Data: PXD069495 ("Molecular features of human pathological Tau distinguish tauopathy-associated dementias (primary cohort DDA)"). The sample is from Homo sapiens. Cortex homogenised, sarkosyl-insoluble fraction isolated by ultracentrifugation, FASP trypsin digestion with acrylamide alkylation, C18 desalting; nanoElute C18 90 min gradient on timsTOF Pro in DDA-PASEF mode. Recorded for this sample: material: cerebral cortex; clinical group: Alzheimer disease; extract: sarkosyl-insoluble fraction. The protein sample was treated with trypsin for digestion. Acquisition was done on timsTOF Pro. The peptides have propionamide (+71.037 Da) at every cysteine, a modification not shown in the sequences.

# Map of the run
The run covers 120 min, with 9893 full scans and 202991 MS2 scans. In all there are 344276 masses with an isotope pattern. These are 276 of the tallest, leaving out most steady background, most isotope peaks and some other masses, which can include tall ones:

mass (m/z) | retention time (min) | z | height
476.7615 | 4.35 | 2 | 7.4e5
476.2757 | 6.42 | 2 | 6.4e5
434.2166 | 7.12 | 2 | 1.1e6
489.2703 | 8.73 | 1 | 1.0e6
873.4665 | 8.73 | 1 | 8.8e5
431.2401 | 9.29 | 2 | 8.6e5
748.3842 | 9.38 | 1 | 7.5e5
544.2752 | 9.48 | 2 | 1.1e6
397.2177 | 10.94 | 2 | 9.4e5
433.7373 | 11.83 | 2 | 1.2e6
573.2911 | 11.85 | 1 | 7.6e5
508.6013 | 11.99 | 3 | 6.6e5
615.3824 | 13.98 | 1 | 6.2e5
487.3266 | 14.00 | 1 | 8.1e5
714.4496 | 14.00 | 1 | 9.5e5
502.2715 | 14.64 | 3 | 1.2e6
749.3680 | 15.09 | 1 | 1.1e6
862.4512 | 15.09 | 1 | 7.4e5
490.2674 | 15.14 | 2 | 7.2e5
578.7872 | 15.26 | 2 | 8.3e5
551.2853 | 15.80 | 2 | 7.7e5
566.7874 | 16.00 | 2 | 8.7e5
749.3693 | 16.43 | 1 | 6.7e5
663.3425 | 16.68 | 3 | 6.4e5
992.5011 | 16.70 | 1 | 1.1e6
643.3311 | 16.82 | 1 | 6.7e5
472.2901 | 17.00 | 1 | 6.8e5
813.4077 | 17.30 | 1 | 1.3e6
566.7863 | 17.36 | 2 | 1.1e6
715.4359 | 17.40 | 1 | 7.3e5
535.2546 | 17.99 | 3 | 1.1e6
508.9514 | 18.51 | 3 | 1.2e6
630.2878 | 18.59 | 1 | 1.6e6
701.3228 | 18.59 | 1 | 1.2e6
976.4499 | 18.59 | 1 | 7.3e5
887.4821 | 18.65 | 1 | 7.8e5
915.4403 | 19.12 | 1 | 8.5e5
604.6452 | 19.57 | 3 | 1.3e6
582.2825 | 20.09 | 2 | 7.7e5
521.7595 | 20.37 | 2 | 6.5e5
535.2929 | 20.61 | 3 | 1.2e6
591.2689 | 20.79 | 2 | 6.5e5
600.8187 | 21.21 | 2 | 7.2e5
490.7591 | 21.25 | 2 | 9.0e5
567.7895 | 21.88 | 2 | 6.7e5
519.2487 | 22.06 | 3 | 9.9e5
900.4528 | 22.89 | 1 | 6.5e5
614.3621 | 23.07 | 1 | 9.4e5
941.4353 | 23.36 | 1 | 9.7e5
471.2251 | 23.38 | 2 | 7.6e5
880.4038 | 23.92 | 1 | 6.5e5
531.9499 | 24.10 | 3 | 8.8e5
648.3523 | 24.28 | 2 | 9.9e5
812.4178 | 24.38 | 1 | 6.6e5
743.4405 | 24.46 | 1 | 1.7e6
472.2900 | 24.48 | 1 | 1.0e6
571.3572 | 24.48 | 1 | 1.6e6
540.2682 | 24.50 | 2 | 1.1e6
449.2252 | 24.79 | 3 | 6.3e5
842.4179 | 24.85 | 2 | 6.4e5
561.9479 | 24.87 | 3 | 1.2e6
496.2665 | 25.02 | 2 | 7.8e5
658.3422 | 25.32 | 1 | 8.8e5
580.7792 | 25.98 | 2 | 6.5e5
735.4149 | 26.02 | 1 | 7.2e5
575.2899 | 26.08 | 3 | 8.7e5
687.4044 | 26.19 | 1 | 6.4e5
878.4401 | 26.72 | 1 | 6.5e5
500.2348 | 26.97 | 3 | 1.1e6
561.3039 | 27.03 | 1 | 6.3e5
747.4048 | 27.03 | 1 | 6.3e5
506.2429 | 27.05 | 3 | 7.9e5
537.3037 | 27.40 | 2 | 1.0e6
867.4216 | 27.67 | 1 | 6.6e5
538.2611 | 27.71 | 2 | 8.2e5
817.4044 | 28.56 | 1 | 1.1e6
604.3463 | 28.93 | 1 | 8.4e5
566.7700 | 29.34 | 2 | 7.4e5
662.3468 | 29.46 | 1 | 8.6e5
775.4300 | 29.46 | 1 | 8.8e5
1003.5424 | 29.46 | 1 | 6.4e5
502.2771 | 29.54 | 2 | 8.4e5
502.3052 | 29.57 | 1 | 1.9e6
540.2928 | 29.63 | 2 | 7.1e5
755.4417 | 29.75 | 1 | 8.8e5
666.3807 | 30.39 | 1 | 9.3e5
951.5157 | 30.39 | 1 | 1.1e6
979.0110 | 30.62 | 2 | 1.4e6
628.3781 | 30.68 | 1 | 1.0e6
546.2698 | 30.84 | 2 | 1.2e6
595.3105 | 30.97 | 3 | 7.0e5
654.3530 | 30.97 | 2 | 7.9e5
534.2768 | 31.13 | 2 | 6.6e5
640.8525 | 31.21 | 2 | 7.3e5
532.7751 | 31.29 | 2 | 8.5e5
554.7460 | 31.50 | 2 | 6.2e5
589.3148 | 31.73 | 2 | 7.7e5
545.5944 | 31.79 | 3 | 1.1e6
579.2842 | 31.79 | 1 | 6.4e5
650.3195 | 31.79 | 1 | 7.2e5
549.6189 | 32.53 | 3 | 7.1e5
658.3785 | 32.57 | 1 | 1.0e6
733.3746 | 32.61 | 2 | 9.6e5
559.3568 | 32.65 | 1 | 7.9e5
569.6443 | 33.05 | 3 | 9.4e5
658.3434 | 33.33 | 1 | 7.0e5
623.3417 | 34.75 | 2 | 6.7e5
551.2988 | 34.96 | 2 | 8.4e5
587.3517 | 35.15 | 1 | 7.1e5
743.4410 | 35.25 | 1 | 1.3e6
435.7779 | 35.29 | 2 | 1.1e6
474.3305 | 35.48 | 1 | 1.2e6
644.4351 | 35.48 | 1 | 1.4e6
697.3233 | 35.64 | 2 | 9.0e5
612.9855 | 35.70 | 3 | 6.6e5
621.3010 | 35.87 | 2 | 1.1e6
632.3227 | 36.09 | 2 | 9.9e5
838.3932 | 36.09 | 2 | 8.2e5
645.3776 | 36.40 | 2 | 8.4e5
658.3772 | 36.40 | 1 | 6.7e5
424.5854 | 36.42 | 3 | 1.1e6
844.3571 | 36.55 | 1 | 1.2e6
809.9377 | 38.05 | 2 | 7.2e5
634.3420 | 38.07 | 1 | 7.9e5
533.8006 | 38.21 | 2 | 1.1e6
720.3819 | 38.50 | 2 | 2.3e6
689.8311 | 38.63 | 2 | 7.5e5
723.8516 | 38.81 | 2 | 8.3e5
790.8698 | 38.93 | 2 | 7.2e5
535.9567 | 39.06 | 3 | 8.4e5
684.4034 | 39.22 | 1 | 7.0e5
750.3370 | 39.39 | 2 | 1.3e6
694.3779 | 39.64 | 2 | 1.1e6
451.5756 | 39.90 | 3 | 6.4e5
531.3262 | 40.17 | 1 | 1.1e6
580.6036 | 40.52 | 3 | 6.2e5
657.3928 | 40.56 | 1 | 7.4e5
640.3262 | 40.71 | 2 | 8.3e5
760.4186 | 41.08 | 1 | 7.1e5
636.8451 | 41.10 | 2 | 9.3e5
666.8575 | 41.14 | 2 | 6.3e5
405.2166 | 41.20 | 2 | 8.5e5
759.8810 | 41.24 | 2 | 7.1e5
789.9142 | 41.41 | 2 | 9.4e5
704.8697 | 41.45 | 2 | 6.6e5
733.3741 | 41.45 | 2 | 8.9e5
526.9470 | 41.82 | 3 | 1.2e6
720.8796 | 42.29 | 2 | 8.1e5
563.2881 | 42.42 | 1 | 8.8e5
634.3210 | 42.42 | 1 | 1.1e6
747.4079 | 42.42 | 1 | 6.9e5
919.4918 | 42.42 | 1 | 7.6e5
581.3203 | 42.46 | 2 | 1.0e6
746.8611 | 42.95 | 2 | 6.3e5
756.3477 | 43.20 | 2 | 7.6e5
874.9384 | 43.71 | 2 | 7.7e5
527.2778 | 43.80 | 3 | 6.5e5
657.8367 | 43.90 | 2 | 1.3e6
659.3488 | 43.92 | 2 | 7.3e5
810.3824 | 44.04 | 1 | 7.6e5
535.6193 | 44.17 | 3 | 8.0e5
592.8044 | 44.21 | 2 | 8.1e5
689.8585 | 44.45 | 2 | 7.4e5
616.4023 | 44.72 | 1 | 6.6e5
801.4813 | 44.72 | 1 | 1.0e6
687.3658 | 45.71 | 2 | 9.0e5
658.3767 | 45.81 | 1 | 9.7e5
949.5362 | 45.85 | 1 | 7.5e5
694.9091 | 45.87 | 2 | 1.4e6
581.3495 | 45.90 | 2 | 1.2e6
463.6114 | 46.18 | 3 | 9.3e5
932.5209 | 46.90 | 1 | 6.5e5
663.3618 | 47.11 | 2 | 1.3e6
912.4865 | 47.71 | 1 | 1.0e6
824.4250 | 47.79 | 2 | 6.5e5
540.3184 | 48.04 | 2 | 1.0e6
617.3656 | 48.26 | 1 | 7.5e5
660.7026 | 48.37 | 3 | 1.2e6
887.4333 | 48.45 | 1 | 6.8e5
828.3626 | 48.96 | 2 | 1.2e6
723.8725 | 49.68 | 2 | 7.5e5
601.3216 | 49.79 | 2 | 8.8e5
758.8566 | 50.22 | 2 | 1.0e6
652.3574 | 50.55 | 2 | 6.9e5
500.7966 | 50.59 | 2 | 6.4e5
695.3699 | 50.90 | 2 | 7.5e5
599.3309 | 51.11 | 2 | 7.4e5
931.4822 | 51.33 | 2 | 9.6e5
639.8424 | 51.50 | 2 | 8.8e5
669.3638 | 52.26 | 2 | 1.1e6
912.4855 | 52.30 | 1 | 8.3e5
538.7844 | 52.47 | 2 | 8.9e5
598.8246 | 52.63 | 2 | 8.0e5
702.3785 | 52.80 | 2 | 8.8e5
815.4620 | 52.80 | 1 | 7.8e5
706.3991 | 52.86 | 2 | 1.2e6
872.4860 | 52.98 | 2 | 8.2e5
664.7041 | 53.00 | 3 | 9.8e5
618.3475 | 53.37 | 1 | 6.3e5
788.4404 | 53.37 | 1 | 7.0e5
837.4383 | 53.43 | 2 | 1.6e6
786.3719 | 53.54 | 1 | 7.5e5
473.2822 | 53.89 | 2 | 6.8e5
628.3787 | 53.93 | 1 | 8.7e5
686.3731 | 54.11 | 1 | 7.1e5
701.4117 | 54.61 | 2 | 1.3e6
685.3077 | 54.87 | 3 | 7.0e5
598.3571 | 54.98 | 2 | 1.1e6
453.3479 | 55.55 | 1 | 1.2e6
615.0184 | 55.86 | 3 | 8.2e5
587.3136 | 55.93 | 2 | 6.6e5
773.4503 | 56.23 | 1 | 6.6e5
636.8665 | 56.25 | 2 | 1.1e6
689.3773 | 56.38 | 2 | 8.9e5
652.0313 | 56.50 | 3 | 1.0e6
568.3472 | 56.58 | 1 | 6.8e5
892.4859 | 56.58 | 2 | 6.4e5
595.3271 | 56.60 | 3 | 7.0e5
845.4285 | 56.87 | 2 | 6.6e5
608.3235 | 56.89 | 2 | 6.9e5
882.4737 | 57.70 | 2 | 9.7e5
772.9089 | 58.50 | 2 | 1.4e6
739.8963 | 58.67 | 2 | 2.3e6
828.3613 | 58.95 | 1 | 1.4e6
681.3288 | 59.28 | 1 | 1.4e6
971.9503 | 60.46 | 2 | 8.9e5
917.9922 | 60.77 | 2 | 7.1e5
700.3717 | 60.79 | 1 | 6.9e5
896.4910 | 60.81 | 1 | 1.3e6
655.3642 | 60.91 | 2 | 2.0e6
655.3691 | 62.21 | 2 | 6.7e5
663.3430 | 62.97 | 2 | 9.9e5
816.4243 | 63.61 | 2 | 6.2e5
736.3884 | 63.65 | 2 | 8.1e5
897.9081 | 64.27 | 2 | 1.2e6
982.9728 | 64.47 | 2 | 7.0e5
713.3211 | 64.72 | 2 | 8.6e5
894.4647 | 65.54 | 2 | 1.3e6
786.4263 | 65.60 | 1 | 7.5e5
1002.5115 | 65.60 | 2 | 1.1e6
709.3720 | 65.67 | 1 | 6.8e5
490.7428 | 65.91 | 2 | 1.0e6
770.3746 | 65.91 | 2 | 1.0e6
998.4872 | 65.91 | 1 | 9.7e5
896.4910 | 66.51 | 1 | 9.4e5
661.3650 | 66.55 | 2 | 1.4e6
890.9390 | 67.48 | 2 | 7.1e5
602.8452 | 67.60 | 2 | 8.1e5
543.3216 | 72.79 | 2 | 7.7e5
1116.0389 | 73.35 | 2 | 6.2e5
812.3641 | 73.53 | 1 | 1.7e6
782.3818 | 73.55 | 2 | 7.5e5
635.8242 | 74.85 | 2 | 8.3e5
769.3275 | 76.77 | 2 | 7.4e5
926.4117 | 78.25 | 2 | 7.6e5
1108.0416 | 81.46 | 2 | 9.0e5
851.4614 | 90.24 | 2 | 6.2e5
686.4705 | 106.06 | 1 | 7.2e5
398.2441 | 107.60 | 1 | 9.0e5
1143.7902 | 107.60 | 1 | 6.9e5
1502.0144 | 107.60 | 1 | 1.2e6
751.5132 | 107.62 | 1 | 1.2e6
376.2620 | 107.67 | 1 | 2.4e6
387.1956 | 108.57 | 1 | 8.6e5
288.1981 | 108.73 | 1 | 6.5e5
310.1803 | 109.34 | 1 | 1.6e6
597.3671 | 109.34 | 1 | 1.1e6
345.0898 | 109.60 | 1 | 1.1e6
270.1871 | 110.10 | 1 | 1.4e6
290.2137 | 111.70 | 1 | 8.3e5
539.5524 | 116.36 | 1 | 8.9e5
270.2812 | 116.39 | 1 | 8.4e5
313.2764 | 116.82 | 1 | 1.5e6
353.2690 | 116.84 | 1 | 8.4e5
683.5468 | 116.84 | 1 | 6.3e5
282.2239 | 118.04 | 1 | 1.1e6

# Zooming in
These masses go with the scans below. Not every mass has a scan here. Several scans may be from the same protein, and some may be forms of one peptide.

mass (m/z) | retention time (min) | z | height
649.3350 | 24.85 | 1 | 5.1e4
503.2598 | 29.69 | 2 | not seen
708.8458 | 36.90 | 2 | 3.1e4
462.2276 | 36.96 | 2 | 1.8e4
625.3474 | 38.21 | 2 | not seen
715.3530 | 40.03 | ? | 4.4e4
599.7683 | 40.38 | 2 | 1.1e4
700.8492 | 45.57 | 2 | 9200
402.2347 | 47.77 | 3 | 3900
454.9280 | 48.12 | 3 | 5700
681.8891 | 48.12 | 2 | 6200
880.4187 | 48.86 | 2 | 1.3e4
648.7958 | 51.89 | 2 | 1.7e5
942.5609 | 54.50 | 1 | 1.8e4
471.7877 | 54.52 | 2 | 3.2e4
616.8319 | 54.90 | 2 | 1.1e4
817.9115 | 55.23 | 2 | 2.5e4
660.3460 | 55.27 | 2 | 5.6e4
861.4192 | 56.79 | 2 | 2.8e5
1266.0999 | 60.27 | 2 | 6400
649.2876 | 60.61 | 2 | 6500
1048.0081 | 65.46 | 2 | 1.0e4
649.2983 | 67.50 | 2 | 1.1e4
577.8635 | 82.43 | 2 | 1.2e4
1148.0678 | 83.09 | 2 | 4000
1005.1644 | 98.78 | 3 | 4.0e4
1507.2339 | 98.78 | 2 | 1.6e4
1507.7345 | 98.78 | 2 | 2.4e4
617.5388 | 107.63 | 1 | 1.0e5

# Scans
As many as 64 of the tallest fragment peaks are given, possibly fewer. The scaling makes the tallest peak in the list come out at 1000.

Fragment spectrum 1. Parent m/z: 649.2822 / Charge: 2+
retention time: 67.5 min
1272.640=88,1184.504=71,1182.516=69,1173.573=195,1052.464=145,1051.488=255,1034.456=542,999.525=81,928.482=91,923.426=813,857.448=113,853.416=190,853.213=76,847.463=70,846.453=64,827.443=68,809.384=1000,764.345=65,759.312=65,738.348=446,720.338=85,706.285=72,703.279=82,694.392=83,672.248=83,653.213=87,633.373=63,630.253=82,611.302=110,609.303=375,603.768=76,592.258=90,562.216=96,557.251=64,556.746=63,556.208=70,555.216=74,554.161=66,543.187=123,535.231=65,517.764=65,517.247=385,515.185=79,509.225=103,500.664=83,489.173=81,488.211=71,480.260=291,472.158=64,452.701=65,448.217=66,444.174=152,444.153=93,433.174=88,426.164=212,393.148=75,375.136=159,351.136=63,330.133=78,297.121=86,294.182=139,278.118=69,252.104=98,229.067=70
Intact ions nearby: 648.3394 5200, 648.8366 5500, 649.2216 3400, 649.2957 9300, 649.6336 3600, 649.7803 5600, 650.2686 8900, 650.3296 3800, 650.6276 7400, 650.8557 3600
Rank 1: N(deam)MQNAEEWFK
Match confidence: fairly high
Not ruled out: NMQ(deam)NAEEWFK, very low
Peak labels for the leading candidate:
809.384 → y6
923.426 → y7
1034.456 → y8-NH3
738.348 → y5
517.247 → y8-H2O^2
609.303 → y4
480.260 → y3
1051.488 → y8
375.136 → b3
444.174 → NAEE internal
294.182 → y2
543.187 → b5-NH3
720.338 → y5-H2O
489.173 → b4
229.067 → b2-H2O
1182.516 → y9
472.158 → b4-NH3

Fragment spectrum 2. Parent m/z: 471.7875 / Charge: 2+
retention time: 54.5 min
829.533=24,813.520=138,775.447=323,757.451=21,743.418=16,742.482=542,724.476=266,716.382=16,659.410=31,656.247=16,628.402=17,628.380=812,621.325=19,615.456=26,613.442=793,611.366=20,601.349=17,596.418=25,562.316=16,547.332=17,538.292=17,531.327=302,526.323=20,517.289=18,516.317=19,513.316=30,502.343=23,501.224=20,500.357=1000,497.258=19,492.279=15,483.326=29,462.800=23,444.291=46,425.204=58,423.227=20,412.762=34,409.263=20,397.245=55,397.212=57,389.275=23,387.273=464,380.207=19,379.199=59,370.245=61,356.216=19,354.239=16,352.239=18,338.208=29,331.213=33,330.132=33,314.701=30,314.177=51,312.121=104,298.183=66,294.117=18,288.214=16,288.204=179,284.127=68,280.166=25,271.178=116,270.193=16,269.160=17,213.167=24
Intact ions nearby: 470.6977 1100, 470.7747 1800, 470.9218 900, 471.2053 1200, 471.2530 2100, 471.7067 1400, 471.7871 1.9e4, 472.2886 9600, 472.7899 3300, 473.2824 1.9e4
Rank 1: EAELLVLR
Match confidence: high
Peak labels:
500.357 → y4
613.442 → y5
742.482 → y6
387.273 → y3
724.476 → y6-H2O
288.204 → y2
813.520 → y7
271.178 → y2-NH3
312.121 → b3-H2O
370.245 → y3-NH3
425.204 → b4-H2O
330.132 → b3
338.208 → ELL-H2O internal
483.326 → y4-NH3
596.418 → y5-NH3
356.216 → ELL internal
538.292 → b5-H2O
270.193 → y2-H2O

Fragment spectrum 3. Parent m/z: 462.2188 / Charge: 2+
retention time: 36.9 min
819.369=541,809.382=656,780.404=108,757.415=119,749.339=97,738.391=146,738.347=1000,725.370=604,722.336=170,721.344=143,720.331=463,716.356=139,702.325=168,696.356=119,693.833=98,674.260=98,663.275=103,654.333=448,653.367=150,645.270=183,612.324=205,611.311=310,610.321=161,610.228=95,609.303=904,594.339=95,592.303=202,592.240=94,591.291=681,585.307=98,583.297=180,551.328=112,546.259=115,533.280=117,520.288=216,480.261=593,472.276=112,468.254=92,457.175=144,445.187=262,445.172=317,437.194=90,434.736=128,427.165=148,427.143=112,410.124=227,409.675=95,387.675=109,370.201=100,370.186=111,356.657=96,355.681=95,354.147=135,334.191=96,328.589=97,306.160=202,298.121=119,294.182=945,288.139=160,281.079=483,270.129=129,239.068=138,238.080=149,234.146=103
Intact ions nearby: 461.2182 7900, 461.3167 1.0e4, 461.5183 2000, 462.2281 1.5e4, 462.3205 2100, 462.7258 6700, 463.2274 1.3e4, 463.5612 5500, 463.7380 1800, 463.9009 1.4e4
Compared with scan 1, this peptide measures about 374.13 Da lighter. Shared peaks include that scan's y2, y3, y4, y5 and y6.
Rank 1: NAEEWFK
Match confidence: high
Peak labels:
738.347 → y5
294.182 → y2
609.303 → y4
591.291 → y4-H2O
809.382 → y6
480.261 → y3
720.331 → y5-H2O
445.172 → EEW internal
427.143 → b4-NH3
592.240 → EEWF internal

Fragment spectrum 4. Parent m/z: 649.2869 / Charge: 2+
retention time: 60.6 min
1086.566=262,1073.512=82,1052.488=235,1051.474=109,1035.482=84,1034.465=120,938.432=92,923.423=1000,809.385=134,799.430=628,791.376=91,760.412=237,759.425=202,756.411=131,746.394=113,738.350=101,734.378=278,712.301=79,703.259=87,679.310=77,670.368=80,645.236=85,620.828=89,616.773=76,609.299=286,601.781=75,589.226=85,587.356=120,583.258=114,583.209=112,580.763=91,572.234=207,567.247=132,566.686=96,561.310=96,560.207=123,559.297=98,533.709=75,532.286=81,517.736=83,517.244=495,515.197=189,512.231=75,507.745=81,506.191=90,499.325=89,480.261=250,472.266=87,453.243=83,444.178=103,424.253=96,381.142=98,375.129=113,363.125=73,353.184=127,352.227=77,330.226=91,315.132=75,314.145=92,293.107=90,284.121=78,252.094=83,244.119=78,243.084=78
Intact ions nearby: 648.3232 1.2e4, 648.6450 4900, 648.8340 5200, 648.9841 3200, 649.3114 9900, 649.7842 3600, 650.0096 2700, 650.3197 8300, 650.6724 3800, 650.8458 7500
The same precursor as scan 1, but 7 min earlier. The peaks in common include scan 1's b3, y3, y4, y5, y6, y7 and y8.
Rank 1: N(deam)MQNAEEWFK
Match confidence: fairly high
Not ruled out: NMQNAEEWFK at M+1, very low
Peak labels for the leading candidate:
923.423 → y7
517.244 → y8-H2O^2
609.299 → y4
480.261 → y3
809.385 → y6
560.207 → b5
1034.465 → y8-NH3
583.258 → y9-NH3^2
375.129 → b3
1051.474 → y8
738.350 → y5
314.145 → QNA internal
791.376 → y6-H2O
517.736 → y8-NH3^2

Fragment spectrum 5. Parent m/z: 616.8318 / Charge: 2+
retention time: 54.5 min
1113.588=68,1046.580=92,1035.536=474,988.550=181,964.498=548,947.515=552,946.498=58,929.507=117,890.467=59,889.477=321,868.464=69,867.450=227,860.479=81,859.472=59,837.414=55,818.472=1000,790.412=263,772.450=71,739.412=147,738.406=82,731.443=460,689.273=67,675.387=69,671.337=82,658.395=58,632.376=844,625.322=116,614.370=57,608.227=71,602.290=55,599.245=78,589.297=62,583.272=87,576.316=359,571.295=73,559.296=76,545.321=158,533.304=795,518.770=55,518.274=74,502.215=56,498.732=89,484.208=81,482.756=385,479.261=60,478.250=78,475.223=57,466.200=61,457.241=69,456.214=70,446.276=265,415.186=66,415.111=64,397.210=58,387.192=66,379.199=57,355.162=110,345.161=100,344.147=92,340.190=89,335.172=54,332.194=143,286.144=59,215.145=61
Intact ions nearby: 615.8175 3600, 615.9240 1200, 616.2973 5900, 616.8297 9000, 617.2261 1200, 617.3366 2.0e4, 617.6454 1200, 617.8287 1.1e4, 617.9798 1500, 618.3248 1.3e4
Rank 1: ADVESVVSGTLR
Match confidence: high
Peak labels:
818.472 → y8
632.376 → y6
533.304 → y5
947.515 → y9
731.443 → y7
446.276 → y4
929.507 → y9-H2O
1046.580 → y10
344.147 → DVE internal
583.272 → b6-H2O
484.208 → b5-H2O
387.192 → a4
415.186 → b4
286.144 → b3
614.370 → y6-H2O
502.215 → b5

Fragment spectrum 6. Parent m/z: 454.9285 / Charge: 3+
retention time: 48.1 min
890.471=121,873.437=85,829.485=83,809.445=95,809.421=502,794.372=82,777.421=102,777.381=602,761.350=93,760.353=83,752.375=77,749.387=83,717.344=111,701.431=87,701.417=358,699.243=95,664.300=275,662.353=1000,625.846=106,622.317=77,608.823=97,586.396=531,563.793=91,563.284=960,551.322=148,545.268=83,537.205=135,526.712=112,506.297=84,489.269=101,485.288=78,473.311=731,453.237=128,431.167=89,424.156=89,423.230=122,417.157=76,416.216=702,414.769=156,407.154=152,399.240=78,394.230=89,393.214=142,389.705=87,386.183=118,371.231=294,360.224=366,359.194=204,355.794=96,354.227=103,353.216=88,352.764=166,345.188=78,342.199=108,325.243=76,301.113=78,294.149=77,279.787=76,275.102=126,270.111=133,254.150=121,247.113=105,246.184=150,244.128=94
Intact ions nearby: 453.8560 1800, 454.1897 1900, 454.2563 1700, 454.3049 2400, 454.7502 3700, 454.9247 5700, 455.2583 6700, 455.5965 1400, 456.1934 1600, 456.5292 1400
Rank 1: LKEYQDLLNVK
Match confidence: high
Peak labels:
662.353 → b5
473.311 → y4
777.381 → b6
586.396 → y5
360.224 → y3
701.417 → y6
371.231 → b3
246.184 → y2
890.471 → b7
608.823 → b10^2
353.216 → b3-H2O
873.437 → b7-NH3
749.387 → a6
829.485 → y7
760.353 → b6-NH3

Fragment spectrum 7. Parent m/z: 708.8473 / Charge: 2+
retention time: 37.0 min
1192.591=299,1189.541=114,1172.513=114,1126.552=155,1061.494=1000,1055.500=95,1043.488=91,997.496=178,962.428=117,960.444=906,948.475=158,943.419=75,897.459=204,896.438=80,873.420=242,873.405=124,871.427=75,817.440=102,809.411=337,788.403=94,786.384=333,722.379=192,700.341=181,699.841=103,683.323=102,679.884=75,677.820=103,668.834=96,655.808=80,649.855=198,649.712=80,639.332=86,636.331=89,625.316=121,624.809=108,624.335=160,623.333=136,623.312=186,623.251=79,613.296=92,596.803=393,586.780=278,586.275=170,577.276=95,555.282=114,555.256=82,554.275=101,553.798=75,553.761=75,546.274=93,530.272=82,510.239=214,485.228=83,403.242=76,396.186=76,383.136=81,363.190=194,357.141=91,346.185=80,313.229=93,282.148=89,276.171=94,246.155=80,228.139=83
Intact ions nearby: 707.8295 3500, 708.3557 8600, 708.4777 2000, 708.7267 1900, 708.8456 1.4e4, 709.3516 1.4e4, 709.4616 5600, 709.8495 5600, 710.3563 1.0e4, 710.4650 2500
Rank 1: GGLQTSSYLM(ox)STR
Match confidence: high
Peak labels:
1061.494 → y9
960.444 → y8
786.384 → y6
873.420 → y7
510.239 → y4
623.312 → y5
700.341 → precursor-NH3^2
997.496 → y9-CH4SO
586.275 → y10-H2O^2
1172.513 → y10-NH3
1189.541 → y10
699.841 → precursor-H2O^2
276.171 → y2
613.296 → b7-H2O
1043.488 → y9-H2O
228.139 → b3
943.419 → y8-NH3

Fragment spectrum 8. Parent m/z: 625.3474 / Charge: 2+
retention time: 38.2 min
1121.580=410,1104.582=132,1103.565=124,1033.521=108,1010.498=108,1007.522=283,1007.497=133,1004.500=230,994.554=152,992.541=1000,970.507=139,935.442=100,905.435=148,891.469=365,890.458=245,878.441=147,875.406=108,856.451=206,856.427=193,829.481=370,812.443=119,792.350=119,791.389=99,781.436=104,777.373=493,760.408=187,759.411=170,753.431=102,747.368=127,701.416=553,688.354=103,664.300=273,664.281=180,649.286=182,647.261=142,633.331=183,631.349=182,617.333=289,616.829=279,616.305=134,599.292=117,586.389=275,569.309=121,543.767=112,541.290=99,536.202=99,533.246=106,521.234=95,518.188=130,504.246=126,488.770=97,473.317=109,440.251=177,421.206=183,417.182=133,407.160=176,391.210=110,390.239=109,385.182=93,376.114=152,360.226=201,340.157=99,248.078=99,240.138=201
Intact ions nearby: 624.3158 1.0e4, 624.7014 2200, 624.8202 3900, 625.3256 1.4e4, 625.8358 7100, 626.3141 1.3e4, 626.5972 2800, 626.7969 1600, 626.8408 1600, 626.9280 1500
Against scan 6, the neutral mass is about 113.08 Da lighter. The peaks in common include that scan's y3, y5, y6 and y7. Shifted by that mass: that scan's b7 to 777.373 (b6 here).
Rank 1: KEYQDLLNVK
Match confidence: high
Peak labels:
992.541 → y8
701.416 → y6
777.373 → b6
1121.580 → y9
829.481 → y7
617.333 → precursor-NH3^2 iso1
616.829 → precursor-NH3^2
586.389 → y5
890.458 → b7
1004.500 → b8
360.226 → y3
421.206 → b3
647.261 → b5-NH3
1103.565 → b9
812.443 → y7-NH3

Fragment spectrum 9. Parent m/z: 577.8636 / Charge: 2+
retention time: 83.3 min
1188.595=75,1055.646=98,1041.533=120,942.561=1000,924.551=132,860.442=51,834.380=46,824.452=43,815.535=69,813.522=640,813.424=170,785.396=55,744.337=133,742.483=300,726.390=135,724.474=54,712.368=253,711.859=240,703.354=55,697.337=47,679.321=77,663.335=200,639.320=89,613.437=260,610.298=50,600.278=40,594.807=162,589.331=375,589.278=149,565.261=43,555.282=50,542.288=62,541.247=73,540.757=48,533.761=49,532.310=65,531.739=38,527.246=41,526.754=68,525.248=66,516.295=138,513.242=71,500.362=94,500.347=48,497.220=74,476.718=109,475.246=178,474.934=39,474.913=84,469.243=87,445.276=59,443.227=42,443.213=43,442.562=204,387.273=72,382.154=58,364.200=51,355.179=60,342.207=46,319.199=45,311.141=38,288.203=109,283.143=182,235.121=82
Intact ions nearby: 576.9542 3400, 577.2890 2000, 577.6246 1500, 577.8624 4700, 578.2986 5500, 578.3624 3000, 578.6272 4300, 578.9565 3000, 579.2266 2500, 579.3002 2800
Compared with scan 2, this peptide measures about 212.15 Da heavier. The peaks in common include that scan's y2, y3, y4, y5, y6 and y7. Shifted by that mass: scan 2's b3 to 542.288 (b5 here).
Rank 1: VLEAELLVLR
Match confidence: high
Peak labels:
942.561 → y8
813.522 → y7
742.483 → y6
613.437 → y5
924.551 → y8-H2O
288.203 → y2
1055.646 → y9
500.362 → y4
387.273 → y3
542.288 → b5
724.474 → y6-H2O
342.207 → b3
443.213 → LEAE internal

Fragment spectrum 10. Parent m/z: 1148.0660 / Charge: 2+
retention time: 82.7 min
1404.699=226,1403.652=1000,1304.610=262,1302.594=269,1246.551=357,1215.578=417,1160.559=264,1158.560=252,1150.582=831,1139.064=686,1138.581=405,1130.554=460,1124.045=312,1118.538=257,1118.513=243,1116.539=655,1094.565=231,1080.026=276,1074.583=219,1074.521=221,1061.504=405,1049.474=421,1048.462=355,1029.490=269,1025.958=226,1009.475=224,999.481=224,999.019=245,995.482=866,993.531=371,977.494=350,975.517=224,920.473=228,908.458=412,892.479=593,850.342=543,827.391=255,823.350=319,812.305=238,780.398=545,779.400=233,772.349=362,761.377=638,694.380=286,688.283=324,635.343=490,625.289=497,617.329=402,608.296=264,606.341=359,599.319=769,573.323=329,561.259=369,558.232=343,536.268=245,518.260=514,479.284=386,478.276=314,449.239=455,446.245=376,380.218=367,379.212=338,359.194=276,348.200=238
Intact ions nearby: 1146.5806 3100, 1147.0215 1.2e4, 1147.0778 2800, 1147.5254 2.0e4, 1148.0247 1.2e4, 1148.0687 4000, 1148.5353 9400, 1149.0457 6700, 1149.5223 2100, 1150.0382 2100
Rank 1: LSFTSVGSITSGYSQSSQVFGR
Match confidence: high
Peak labels:
1403.652 → y13
995.482 → y9
1139.064 → precursor-H2O^2
761.377 → b8-H2O
892.479 → b9
780.398 → y7
518.260 → b5-H2O
635.343 → b6
449.239 → b4
1215.578 → y11
908.458 → y8
617.329 → b6-H2O
993.531 → b10
606.341 → y5
977.494 → y9-H2O
379.212 → y3
478.276 → y4
359.194 → GSIT internal
1302.594 → y12
608.296 → y11^2
1158.560 → y10
536.268 → b5
779.400 → b8
975.517 → b10-H2O

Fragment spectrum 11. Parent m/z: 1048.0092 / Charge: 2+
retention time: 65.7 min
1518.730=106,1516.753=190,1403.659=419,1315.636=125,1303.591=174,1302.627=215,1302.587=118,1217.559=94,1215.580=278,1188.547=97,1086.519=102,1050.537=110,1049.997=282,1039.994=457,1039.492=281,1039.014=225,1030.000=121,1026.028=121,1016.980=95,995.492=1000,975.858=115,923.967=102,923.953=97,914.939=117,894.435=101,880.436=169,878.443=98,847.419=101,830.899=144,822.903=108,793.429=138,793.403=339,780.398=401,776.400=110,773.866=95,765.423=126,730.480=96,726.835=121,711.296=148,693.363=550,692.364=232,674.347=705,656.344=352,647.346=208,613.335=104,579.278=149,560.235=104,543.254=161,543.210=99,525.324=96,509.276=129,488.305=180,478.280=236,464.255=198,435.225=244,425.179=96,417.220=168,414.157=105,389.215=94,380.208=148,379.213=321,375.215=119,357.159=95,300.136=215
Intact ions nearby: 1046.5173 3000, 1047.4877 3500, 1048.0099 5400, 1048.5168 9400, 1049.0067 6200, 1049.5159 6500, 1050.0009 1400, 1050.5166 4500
Compared with scan 10, this peptide measures about 200.11 Da lighter. The peaks in common include that scan's y3, y4, y7, y9, y11 and y13. Shifted by that mass: scan 10's b6 to 435.225 (b4 here), b8 to 579.278 (b6 here), b9 to 692.364 (b7 here), b10 to 793.403 (b8 here).
Rank 1: FTSVGSITSGYSQSSQVFGR
Match confidence: high
Peak labels:
995.492 → y9
674.347 → b7-H2O
693.363 → y6
1039.994 → precursor-NH3^2 iso1
1403.659 → y13
780.398 → y7
793.403 → b8
379.213 → y3
1039.492 → precursor-NH3^2
1215.580 → y11
435.225 → b4
478.280 → y4
692.364 → b7
1039.014 → precursor-H2O^2
1302.627 → y12
1516.753 → y14
880.436 → b9
417.220 → b4-H2O
579.278 → b6
830.899 → y16^2
1315.636 → b13
914.939 → y18-H2O^2
923.953 → y18^2

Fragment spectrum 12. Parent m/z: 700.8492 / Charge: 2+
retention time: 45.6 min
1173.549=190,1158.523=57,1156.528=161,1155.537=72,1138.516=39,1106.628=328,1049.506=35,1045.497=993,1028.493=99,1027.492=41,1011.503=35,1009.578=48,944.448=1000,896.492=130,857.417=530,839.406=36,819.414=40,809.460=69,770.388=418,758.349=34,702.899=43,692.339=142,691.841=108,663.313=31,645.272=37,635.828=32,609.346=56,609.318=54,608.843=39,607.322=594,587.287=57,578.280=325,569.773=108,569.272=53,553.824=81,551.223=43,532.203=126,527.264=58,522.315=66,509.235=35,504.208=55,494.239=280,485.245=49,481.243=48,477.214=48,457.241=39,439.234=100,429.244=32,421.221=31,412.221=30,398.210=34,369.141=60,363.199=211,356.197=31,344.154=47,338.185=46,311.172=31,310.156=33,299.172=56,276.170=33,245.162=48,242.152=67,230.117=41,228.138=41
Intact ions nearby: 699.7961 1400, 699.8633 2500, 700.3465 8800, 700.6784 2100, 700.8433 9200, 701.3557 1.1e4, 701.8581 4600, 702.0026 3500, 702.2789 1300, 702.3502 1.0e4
Relative to scan 7, this peptide measures about 16.00 Da lighter. Shared peaks include scan 7's b3 and y2. Moved by the same mass: that scan's y4 to 494.239, y5 to 607.322, y6 to 770.388, y7 to 857.417, y8 to 944.448.
Rank 1: GGLQTSSYLMSTR
Match confidence: high
Peak labels:
944.448 → y8
1045.497 → y9
607.322 → y5
857.417 → y7
770.388 → y6
578.280 → y10-H2O^2
494.239 → y4
363.199 → y3
1173.549 → y10
1156.528 → y10-NH3
692.339 → precursor-NH3^2
691.841 → precursor-H2O^2
439.234 → b5-H2O
1155.537 → y10-H2O
242.152 → LQ internal
587.287 → y10^2
299.172 → GLQ internal
477.214 → y4-NH3
338.185 → b4-H2O
1027.492 → y9-H2O
228.138 → b3
457.241 → b5
839.406 → y7-H2O
276.170 → y2
429.244 → a5
356.197 → b4

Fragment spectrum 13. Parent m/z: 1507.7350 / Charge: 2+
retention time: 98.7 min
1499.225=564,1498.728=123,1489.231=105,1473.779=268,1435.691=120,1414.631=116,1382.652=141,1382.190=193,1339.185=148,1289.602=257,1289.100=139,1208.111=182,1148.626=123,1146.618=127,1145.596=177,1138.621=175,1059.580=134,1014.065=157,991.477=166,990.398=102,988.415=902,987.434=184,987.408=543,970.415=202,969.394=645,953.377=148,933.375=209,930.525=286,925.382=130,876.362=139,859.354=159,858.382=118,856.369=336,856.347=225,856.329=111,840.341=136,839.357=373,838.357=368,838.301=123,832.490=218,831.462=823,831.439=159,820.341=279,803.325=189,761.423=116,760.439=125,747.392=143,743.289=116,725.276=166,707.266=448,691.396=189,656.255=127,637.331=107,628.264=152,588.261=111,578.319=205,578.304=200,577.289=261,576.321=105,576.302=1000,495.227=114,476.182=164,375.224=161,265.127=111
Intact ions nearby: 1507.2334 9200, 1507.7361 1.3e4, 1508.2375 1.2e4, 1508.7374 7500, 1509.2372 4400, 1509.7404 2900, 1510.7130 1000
Rank 1: SYSSSSGSLMPSLENLDLSQ(deam)VAAISNDLK
Match confidence: fairly high
Peak labels:
576.302 → y5
831.462 → y8
969.394 → b10-H2O
1499.225 → precursor-NH3^2
987.408 → b10
839.357 → b9-H2O iso1
838.357 → b9-H2O
856.369 → b9
930.525 → y9
725.276 → b8-H2O
375.224 → y3
628.264 → a7
1339.185 → y26^2
1059.580 → y10
656.255 → b7
1146.618 → y11
760.439 → y7
1498.728 → precursor-H2O^2
743.289 → b8

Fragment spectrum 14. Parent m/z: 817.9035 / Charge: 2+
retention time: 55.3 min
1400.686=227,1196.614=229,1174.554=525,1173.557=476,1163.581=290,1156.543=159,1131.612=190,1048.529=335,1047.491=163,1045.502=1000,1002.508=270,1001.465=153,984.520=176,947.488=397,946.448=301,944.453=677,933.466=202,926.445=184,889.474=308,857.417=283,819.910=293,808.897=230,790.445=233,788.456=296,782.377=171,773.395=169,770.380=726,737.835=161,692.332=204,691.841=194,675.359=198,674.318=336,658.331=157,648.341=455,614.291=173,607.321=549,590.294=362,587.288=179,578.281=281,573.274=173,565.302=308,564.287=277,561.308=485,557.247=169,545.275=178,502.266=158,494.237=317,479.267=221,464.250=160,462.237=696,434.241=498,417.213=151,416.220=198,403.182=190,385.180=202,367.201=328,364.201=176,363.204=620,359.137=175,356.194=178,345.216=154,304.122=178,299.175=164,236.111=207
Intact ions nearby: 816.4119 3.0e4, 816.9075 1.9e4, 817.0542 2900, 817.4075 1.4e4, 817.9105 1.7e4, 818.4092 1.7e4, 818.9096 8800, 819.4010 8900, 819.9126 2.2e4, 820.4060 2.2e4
Relative to scan 12, this peptide measures about 234.11 Da heavier. The peaks in common include that scan's y4, y5, y6, y7, y8, y9, y10 and y10^2. Moved by the same mass: scan 12's b3 to 462.237 (b5 here), b4 to 590.294 (b6 here).
Rank 1: AYGGLQTSSYLMSTR
Match confidence: high
Peak labels:
1045.502 → y9
770.380 → y6
462.237 → b5
944.453 → y8
363.204 → y3
607.321 → y5
1174.554 → y10 iso1
434.241 → a5
1173.557 → y10
590.294 → b6
674.318 → b7-NH3
494.237 → y4
857.417 → y7
578.281 → y10-H2O^2
808.897 → precursor-H2O^2
1400.686 → y13
692.332 → y13-NH3^2
691.841 → y13-H2O^2
926.445 → y8-H2O
587.288 → y10^2
356.194 → GGLQ internal
573.274 → b6-NH3
782.377 → y14^2
1156.543 → y10-NH3

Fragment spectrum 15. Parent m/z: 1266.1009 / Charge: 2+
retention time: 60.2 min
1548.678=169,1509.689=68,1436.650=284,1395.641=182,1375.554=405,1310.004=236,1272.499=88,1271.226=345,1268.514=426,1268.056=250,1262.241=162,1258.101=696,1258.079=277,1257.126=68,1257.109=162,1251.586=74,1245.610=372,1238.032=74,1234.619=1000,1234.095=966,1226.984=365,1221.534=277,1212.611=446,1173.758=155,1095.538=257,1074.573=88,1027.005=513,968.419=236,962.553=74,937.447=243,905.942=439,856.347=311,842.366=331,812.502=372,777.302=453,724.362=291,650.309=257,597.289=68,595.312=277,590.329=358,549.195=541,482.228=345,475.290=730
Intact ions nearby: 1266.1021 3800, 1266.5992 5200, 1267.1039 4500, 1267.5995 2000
Rank 1: (pyro)-QLQELEDKQNADISAM(ox)QDTINK
Match confidence: fairly high
Peak labels:
475.290 → y4
482.228 → b4
724.362 → b6
595.312 → b5
1095.538 → b9
1395.641 → b12
1257.109 → precursor-H2O^2
1251.586 → y11

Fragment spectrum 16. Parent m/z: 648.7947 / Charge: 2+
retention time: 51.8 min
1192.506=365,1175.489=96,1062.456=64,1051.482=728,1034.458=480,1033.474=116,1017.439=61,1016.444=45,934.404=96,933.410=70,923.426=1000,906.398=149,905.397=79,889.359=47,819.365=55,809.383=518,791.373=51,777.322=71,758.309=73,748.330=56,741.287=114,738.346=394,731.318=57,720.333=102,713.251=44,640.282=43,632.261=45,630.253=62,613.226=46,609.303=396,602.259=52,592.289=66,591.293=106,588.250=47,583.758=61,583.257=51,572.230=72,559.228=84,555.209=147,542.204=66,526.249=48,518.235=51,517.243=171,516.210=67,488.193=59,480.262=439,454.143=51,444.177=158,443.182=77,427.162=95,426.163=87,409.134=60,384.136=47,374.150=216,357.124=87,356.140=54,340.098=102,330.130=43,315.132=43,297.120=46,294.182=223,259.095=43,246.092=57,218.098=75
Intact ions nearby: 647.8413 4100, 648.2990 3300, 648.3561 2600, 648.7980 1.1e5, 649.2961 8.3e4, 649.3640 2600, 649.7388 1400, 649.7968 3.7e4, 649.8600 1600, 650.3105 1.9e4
Compared with scan 1, the neutral mass is about 0.97 Da lighter. Shared peaks include scan 1's y2, y3, y4, y5, y6, y7 and y8. Shifted by that mass: that scan's b3 to 374.150, b4 to 488.193.
Rank 1: NMQNAEEWFK
Match confidence: high
Peak labels:
923.426 → y7
1051.482 → y8
809.383 → y6
1034.458 → y8-NH3
480.262 → y3
609.303 → y4
738.346 → y5
294.182 → y2
374.150 → b3
517.243 → y8-H2O^2
906.398 → y7-NH3
1033.474 → y8-H2O
591.293 → y4-H2O
720.333 → y5-H2O
357.124 → b3-NH3
559.228 → b5
218.098 → a2
516.210 → AEEW internal
542.204 → b5-NH3
583.758 → y9-NH3^2 iso1
488.193 → b4
246.092 → b2
356.140 → b3-H2O
583.257 → y9-NH3^2
791.373 → y6-H2O
526.249 → y8^2
297.120 → NAE-H2O internal
259.095 → EE internal
640.282 → precursor-NH3^2
315.132 → NAE internal
330.130 → AEE internal

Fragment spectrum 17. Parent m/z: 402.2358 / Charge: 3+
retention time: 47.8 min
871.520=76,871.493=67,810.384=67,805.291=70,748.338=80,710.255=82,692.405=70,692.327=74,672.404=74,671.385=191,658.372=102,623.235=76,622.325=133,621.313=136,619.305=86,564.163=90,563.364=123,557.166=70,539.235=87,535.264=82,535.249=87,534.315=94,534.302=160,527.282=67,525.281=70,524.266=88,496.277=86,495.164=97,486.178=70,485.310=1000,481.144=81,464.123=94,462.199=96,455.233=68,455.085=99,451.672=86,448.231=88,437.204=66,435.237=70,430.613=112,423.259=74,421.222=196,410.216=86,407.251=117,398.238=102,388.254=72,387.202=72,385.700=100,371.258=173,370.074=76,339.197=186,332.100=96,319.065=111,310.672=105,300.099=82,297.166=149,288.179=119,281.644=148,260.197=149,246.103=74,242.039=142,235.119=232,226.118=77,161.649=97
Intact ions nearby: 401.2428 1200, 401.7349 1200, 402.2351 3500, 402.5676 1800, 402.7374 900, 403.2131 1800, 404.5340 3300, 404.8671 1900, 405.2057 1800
Rank 1: VPHSLWPQIK
Match confidence: high
Peak labels:
485.310 → y4
421.222 → b4
671.385 → y5
534.302 → b5
260.197 → y2
621.313 → PHSLW internal
496.277 → y8-NH3^2
387.202 → SLW internal
388.254 → y3
435.237 → PHSL internal
525.281 → LWPQ internal
871.493 → y7

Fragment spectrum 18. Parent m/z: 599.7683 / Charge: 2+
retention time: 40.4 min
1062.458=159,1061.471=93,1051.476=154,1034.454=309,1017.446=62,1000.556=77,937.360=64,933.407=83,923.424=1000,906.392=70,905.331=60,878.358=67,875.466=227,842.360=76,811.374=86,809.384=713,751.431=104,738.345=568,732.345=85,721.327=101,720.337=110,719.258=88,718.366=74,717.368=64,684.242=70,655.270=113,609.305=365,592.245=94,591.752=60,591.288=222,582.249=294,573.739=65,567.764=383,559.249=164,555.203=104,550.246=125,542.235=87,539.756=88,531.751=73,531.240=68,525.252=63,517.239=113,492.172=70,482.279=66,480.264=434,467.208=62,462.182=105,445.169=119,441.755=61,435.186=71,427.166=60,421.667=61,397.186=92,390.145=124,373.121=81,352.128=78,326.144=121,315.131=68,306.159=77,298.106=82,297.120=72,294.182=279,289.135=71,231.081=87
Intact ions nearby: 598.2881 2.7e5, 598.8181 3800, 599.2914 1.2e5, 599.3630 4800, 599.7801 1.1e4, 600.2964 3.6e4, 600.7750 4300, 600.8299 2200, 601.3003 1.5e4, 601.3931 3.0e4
Compared with scan 16, this peptide measures about 98.05 Da lighter. Recurring here: scan 16's y2, y3, y4, y5, y6, y7 and y8. Moved by the same mass: that scan's b4 to 390.145 (b3 here).
Rank 1: M(ox)QNAEEWFK
Match confidence: high
Peak labels:
923.424 → y7
809.384 → y6
738.345 → y5
480.264 → y3
567.764 → precursor-CH4SO^2
609.305 → y4
1034.454 → y8-NH3
294.182 → y2
591.288 → y4-H2O
1051.476 → y8
390.145 → b3
326.144 → b3-CH4SO
445.169 → EEW internal
655.270 → b6-CH4SO
517.239 → y8-H2O^2
720.337 → y5-H2O
721.327 → y5-NH3
397.186 → b4-CH4SO
719.258 → b6
373.121 → b3-NH3
297.120 → NAE-H2O internal
906.392 → y7-NH3
315.131 → NAE internal
905.331 → b7

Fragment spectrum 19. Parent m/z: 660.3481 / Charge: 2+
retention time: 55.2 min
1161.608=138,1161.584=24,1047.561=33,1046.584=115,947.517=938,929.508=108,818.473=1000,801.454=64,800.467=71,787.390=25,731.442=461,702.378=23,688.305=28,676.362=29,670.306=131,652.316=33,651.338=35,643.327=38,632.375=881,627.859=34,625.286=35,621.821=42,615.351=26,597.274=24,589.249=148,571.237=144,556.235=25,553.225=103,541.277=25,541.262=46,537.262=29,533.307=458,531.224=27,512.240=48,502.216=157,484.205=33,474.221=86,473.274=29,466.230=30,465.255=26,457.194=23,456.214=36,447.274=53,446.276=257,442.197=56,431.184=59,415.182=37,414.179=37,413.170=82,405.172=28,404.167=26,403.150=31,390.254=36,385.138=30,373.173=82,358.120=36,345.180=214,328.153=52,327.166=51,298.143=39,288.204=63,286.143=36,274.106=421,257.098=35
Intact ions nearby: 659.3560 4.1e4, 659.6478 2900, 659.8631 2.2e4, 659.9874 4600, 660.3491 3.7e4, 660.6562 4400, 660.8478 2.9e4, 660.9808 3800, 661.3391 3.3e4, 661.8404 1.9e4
Compared with scan 5, the neutral mass is about 87.03 Da heavier. Recurring here: that scan's y4, y5, y6, y7, y8, y9 and y10. Shifted by that mass: that scan's b3 to 373.173 (b4 here), b4 to 502.216 (b5 here), b5 to 589.249 (b6 here).
Rank 1: SADVESVVSGTLR
Match confidence: high
Peak labels:
818.473 → y8
947.517 → y9
632.375 → y6
731.442 → y7
533.307 → y5
274.106 → b3
446.276 → y4
345.180 → a4
502.216 → b5
589.249 → b6
571.237 → b6-H2O
1161.608 → y11
670.306 → b7-H2O
1046.584 → y10
929.508 → y9-H2O
474.221 → a5
373.173 → b4
800.467 → y8-H2O
801.454 → y8-NH3
288.204 → y2
415.182 → ADVE internal
286.143 → ADV internal
651.338 → precursor-H2O^2
484.205 → b5-H2O
615.351 → y6-NH3
465.255 → y9-H2O^2
787.390 → b8

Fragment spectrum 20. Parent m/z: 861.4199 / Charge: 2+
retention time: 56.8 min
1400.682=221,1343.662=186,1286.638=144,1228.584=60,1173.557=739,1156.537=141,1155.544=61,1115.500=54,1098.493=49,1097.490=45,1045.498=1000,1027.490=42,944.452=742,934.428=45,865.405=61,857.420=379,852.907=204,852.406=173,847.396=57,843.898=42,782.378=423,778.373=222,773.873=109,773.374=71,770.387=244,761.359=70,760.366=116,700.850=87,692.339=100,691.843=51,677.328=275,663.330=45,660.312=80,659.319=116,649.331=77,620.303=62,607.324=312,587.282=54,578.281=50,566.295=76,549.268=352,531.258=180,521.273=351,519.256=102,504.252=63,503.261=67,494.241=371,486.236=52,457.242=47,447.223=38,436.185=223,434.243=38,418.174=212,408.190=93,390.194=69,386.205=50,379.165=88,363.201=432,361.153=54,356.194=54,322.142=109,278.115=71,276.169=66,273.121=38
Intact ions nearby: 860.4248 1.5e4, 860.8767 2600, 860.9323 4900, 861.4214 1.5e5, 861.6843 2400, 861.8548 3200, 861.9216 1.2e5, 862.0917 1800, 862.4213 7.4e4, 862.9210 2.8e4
Against scan 14, the neutral mass is about 87.03 Da heavier. Recurring here: scan 14's y6, y7, y8, y9, y10, y10^2, y13 and y14^2. Moved by the same mass: that scan's b5 to 549.268 (b6 here), b6 to 677.328 (b7 here).
Rank 1: SAYGGLQTSSYLMSTR
Match confidence: high
Peak labels:
1045.498 → y9
944.452 → y8
1173.557 → y10
363.201 → y3
782.378 → y14^2
857.420 → y7
494.241 → y4
549.268 → b6
521.273 → a6
607.324 → y5
677.328 → b7
770.387 → y6
436.185 → b5
778.373 → b8
1400.682 → y13
418.174 → b5-H2O
852.907 → precursor-NH3^2
1343.662 → y12
531.258 → b6-H2O
852.406 → precursor-H2O^2
1286.638 → y11
1156.537 → y10-NH3
659.319 → b7-H2O
760.366 → b8-H2O
773.873 → y14-NH3^2
322.142 → b3
692.339 → y13-NH3^2
408.190 → a5
379.165 → b4
700.850 → y13^2
649.331 → a7
278.115 → YGG internal
773.374 → y14-H2O^2
276.169 → y2
865.405 → b9
1155.544 → y10-H2O
1228.584 → b12
847.396 → b9-H2O
361.153 → b4-H2O
587.282 → y10^2
356.194 → GGLQ internal
1115.500 → b11
691.843 → y13-H2O^2
578.281 → y10-H2O^2
1098.493 → b11-H2O iso1
663.330 → y12-H2O^2
934.428 → b10-H2O
1097.490 → b11-H2O
1027.490 → y9-H2O

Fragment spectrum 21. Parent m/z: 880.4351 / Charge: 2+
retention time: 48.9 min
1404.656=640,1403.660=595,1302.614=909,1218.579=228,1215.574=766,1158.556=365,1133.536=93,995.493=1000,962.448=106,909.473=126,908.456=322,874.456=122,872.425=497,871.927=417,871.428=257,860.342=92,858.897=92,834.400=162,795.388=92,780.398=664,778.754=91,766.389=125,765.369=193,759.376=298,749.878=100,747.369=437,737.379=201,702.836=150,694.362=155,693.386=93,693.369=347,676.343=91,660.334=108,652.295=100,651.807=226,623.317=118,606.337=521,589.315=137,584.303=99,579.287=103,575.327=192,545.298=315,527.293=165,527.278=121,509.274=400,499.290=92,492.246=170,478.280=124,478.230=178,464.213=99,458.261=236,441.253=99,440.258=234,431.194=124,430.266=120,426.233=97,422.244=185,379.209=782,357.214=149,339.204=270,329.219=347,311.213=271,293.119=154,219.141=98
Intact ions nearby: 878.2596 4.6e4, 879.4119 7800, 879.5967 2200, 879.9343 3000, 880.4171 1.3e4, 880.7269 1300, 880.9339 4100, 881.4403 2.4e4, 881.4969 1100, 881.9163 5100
Relative to scan 11, this peptide measures about 335.15 Da lighter. The peaks in common include scan 11's y3, y4, y6, y7, y9, y11, y12 and y13. Shifted by that mass: that scan's b7 to 357.214 (b4 here), b8 to 458.261 (b5 here), b9 to 545.298 (b6 here).
Rank 1: VGSITSGYSQSSQVFGR
Match confidence: high
Peak labels:
995.493 → y9
1302.614 → y12
379.209 → y3
1215.574 → y11
780.398 → y7
1404.656 → y13 iso1
1403.660 → y13
606.337 → y5
872.425 → precursor-NH3^2 iso1
747.369 → b8-H2O
871.927 → precursor-NH3^2
1158.556 → y10
329.219 → a4
693.369 → y6
908.456 → y8
545.298 → b6
339.204 → b4-H2O
871.428 → precursor-H2O^2
458.261 → b5
651.807 → y12^2
737.379 → a8
765.369 → b8
834.400 → b9-H2O
357.214 → b4
589.315 → y5-NH3
478.280 → y4
527.278 → b6-H2O
430.266 → a5
962.448 → b10-H2O
749.878 → y14-H2O^2
584.303 → b7-H2O
676.343 → y6-NH3

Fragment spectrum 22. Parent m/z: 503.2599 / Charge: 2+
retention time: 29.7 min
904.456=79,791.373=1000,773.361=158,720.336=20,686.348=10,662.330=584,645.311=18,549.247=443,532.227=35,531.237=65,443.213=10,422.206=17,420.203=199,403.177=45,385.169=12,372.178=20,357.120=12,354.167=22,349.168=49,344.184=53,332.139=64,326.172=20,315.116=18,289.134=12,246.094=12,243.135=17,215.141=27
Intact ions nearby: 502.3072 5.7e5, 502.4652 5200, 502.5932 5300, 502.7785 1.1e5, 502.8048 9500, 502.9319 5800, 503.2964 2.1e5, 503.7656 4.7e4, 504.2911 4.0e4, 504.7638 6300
Rank 1: TLEIEACR
Match confidence: high
Peak labels:
791.373 → y6
662.330 → y5
549.247 → y4
420.203 → y3
773.361 → y6-H2O
904.456 → y7
531.237 → y4-H2O
332.139 → y2-NH3
344.184 → b3
349.168 → y2
403.177 → y3-NH3
532.227 → y4-NH3
215.141 → b2
354.167 → EIE-H2O internal
326.172 → b3-H2O
372.178 → EIE internal
645.311 → y5-NH3
243.135 → LE internal
443.213 → EIEA internal

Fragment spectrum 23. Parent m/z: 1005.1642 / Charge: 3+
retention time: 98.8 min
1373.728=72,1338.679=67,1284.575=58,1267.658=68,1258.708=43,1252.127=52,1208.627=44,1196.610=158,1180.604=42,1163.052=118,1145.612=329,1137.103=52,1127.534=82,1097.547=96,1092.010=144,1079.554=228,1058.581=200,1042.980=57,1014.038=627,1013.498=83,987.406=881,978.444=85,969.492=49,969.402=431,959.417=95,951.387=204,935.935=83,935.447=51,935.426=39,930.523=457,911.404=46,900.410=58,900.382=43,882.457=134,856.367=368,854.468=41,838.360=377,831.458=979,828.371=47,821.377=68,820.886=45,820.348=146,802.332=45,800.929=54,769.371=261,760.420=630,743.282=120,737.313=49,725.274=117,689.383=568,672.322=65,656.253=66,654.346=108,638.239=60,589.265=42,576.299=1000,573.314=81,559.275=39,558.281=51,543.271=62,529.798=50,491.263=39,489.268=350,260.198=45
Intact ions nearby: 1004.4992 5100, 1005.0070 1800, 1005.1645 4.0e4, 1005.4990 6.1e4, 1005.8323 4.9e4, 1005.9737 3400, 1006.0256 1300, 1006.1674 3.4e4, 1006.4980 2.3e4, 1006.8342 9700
Against scan 13, the neutral mass is about 0.98 Da lighter. Recurring here: scan 13's b7, b8, b9, b10, y5, y8 and y9. Moved by the same mass, divided by the ion's charge: scan 13's y10 to 1058.581, y11 to 1145.612, y26^2 to 1338.679.
Rank 1: SYSSSSGSLMPSLENLDLSQVAAISNDLK
Match confidence: high
Peak labels:
576.299 → y5
831.458 → y8
987.406 → b10
760.420 → y7
1014.038 → y19^2
689.383 → y6
930.523 → y9
969.402 → b10-H2O
838.360 → b9-H2O
856.367 → b9
489.268 → y4
1145.612 → y11
1079.554 → y20^2
1058.581 → y10
743.282 → b8
725.274 → b8-H2O
654.346 → PSLENL internal
959.417 → a10
573.314 → y11^2
1373.728 → y13
1338.679 → y26^2
656.253 → b7
638.239 → b7-H2O
1284.575 → b13
800.929 → y15^2
558.281 → y5-H2O
529.798 → y10^2
828.371 → a9
260.198 → y2
1258.708 → y12
559.275 → y5-NH3

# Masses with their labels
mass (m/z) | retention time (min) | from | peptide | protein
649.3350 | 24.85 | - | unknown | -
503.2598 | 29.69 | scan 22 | TLEIEACR | NEFL
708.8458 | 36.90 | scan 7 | GGLQTSSYLM(ox)STR | NEFL
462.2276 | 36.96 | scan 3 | NAEEWFK | NEFL
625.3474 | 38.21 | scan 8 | KEYQDLLNVK | NEFL
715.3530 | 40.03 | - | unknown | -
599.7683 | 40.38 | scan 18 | M(ox)QNAEEWFK | NEFL
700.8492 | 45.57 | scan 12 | GGLQTSSYLMSTR | NEFL
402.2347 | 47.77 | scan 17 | VPHSLWPQIK | ALDH4A1
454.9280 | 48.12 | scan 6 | LKEYQDLLNVK | NEFL
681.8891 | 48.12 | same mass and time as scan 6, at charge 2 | LKEYQDLLNVK | NEFL
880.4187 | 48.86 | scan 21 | VGSITSGYSQSSQVFGR | NEFL
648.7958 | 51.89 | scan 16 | NMQNAEEWFK | NEFL
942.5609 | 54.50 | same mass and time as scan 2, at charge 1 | EAELLVLR | NEFL
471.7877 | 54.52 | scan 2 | EAELLVLR | NEFL
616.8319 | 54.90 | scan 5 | ADVESVVSGTLR | ALDH4A1
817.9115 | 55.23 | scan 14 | AYGGLQTSSYLMSTR | NEFL
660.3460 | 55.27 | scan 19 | SADVESVVSGTLR | ALDH4A1
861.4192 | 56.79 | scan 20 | SAYGGLQTSSYLMSTR | NEFL
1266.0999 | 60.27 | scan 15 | (pyro)-QLQELEDKQNADISAM(ox)QDTINK | NEFL
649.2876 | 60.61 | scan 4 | N(deam)MQNAEEWFK (modification uncertain) | NEFL
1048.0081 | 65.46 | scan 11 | FTSVGSITSGYSQSSQVFGR | NEFL
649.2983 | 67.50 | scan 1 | N(deam)MQNAEEWFK (site uncertain) | NEFL
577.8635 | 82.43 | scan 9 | VLEAELLVLR | NEFL
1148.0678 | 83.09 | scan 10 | LSFTSVGSITSGYSQSSQVFGR | NEFL
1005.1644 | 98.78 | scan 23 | SYSSSSGSLMPSLENLDLSQVAAISNDLK | NEFL
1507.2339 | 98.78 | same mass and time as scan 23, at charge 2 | SYSSSSGSLMPSLENLDLSQVAAISNDLK | NEFL
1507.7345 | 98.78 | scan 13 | SYSSSSGSLMPSLENLDLSQ(deam)VAAISNDLK | NEFL
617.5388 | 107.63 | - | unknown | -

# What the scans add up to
- Scans 1, 2, 3, 4, 6, 7, 8, 9, 10, 11, 12, 13, 14, 15, 16, 18, 20, 21, 22 and 23: 16 peptides of Neurofilament light polypeptide (NEFL, P07196). These scans cover residues 56-84, 117-126, 272-281, 316-323, 332-353, 369-379 and 400-437 of its 543 residues.
- Scans 5, 17 and 19: 3 peptides of Delta-1-pyrroline-5-carboxylate dehydrogenase, mitochondrial (ALDH4A1, P30038). These scans cover residues 326-338 and 356-365 of its 563 residues.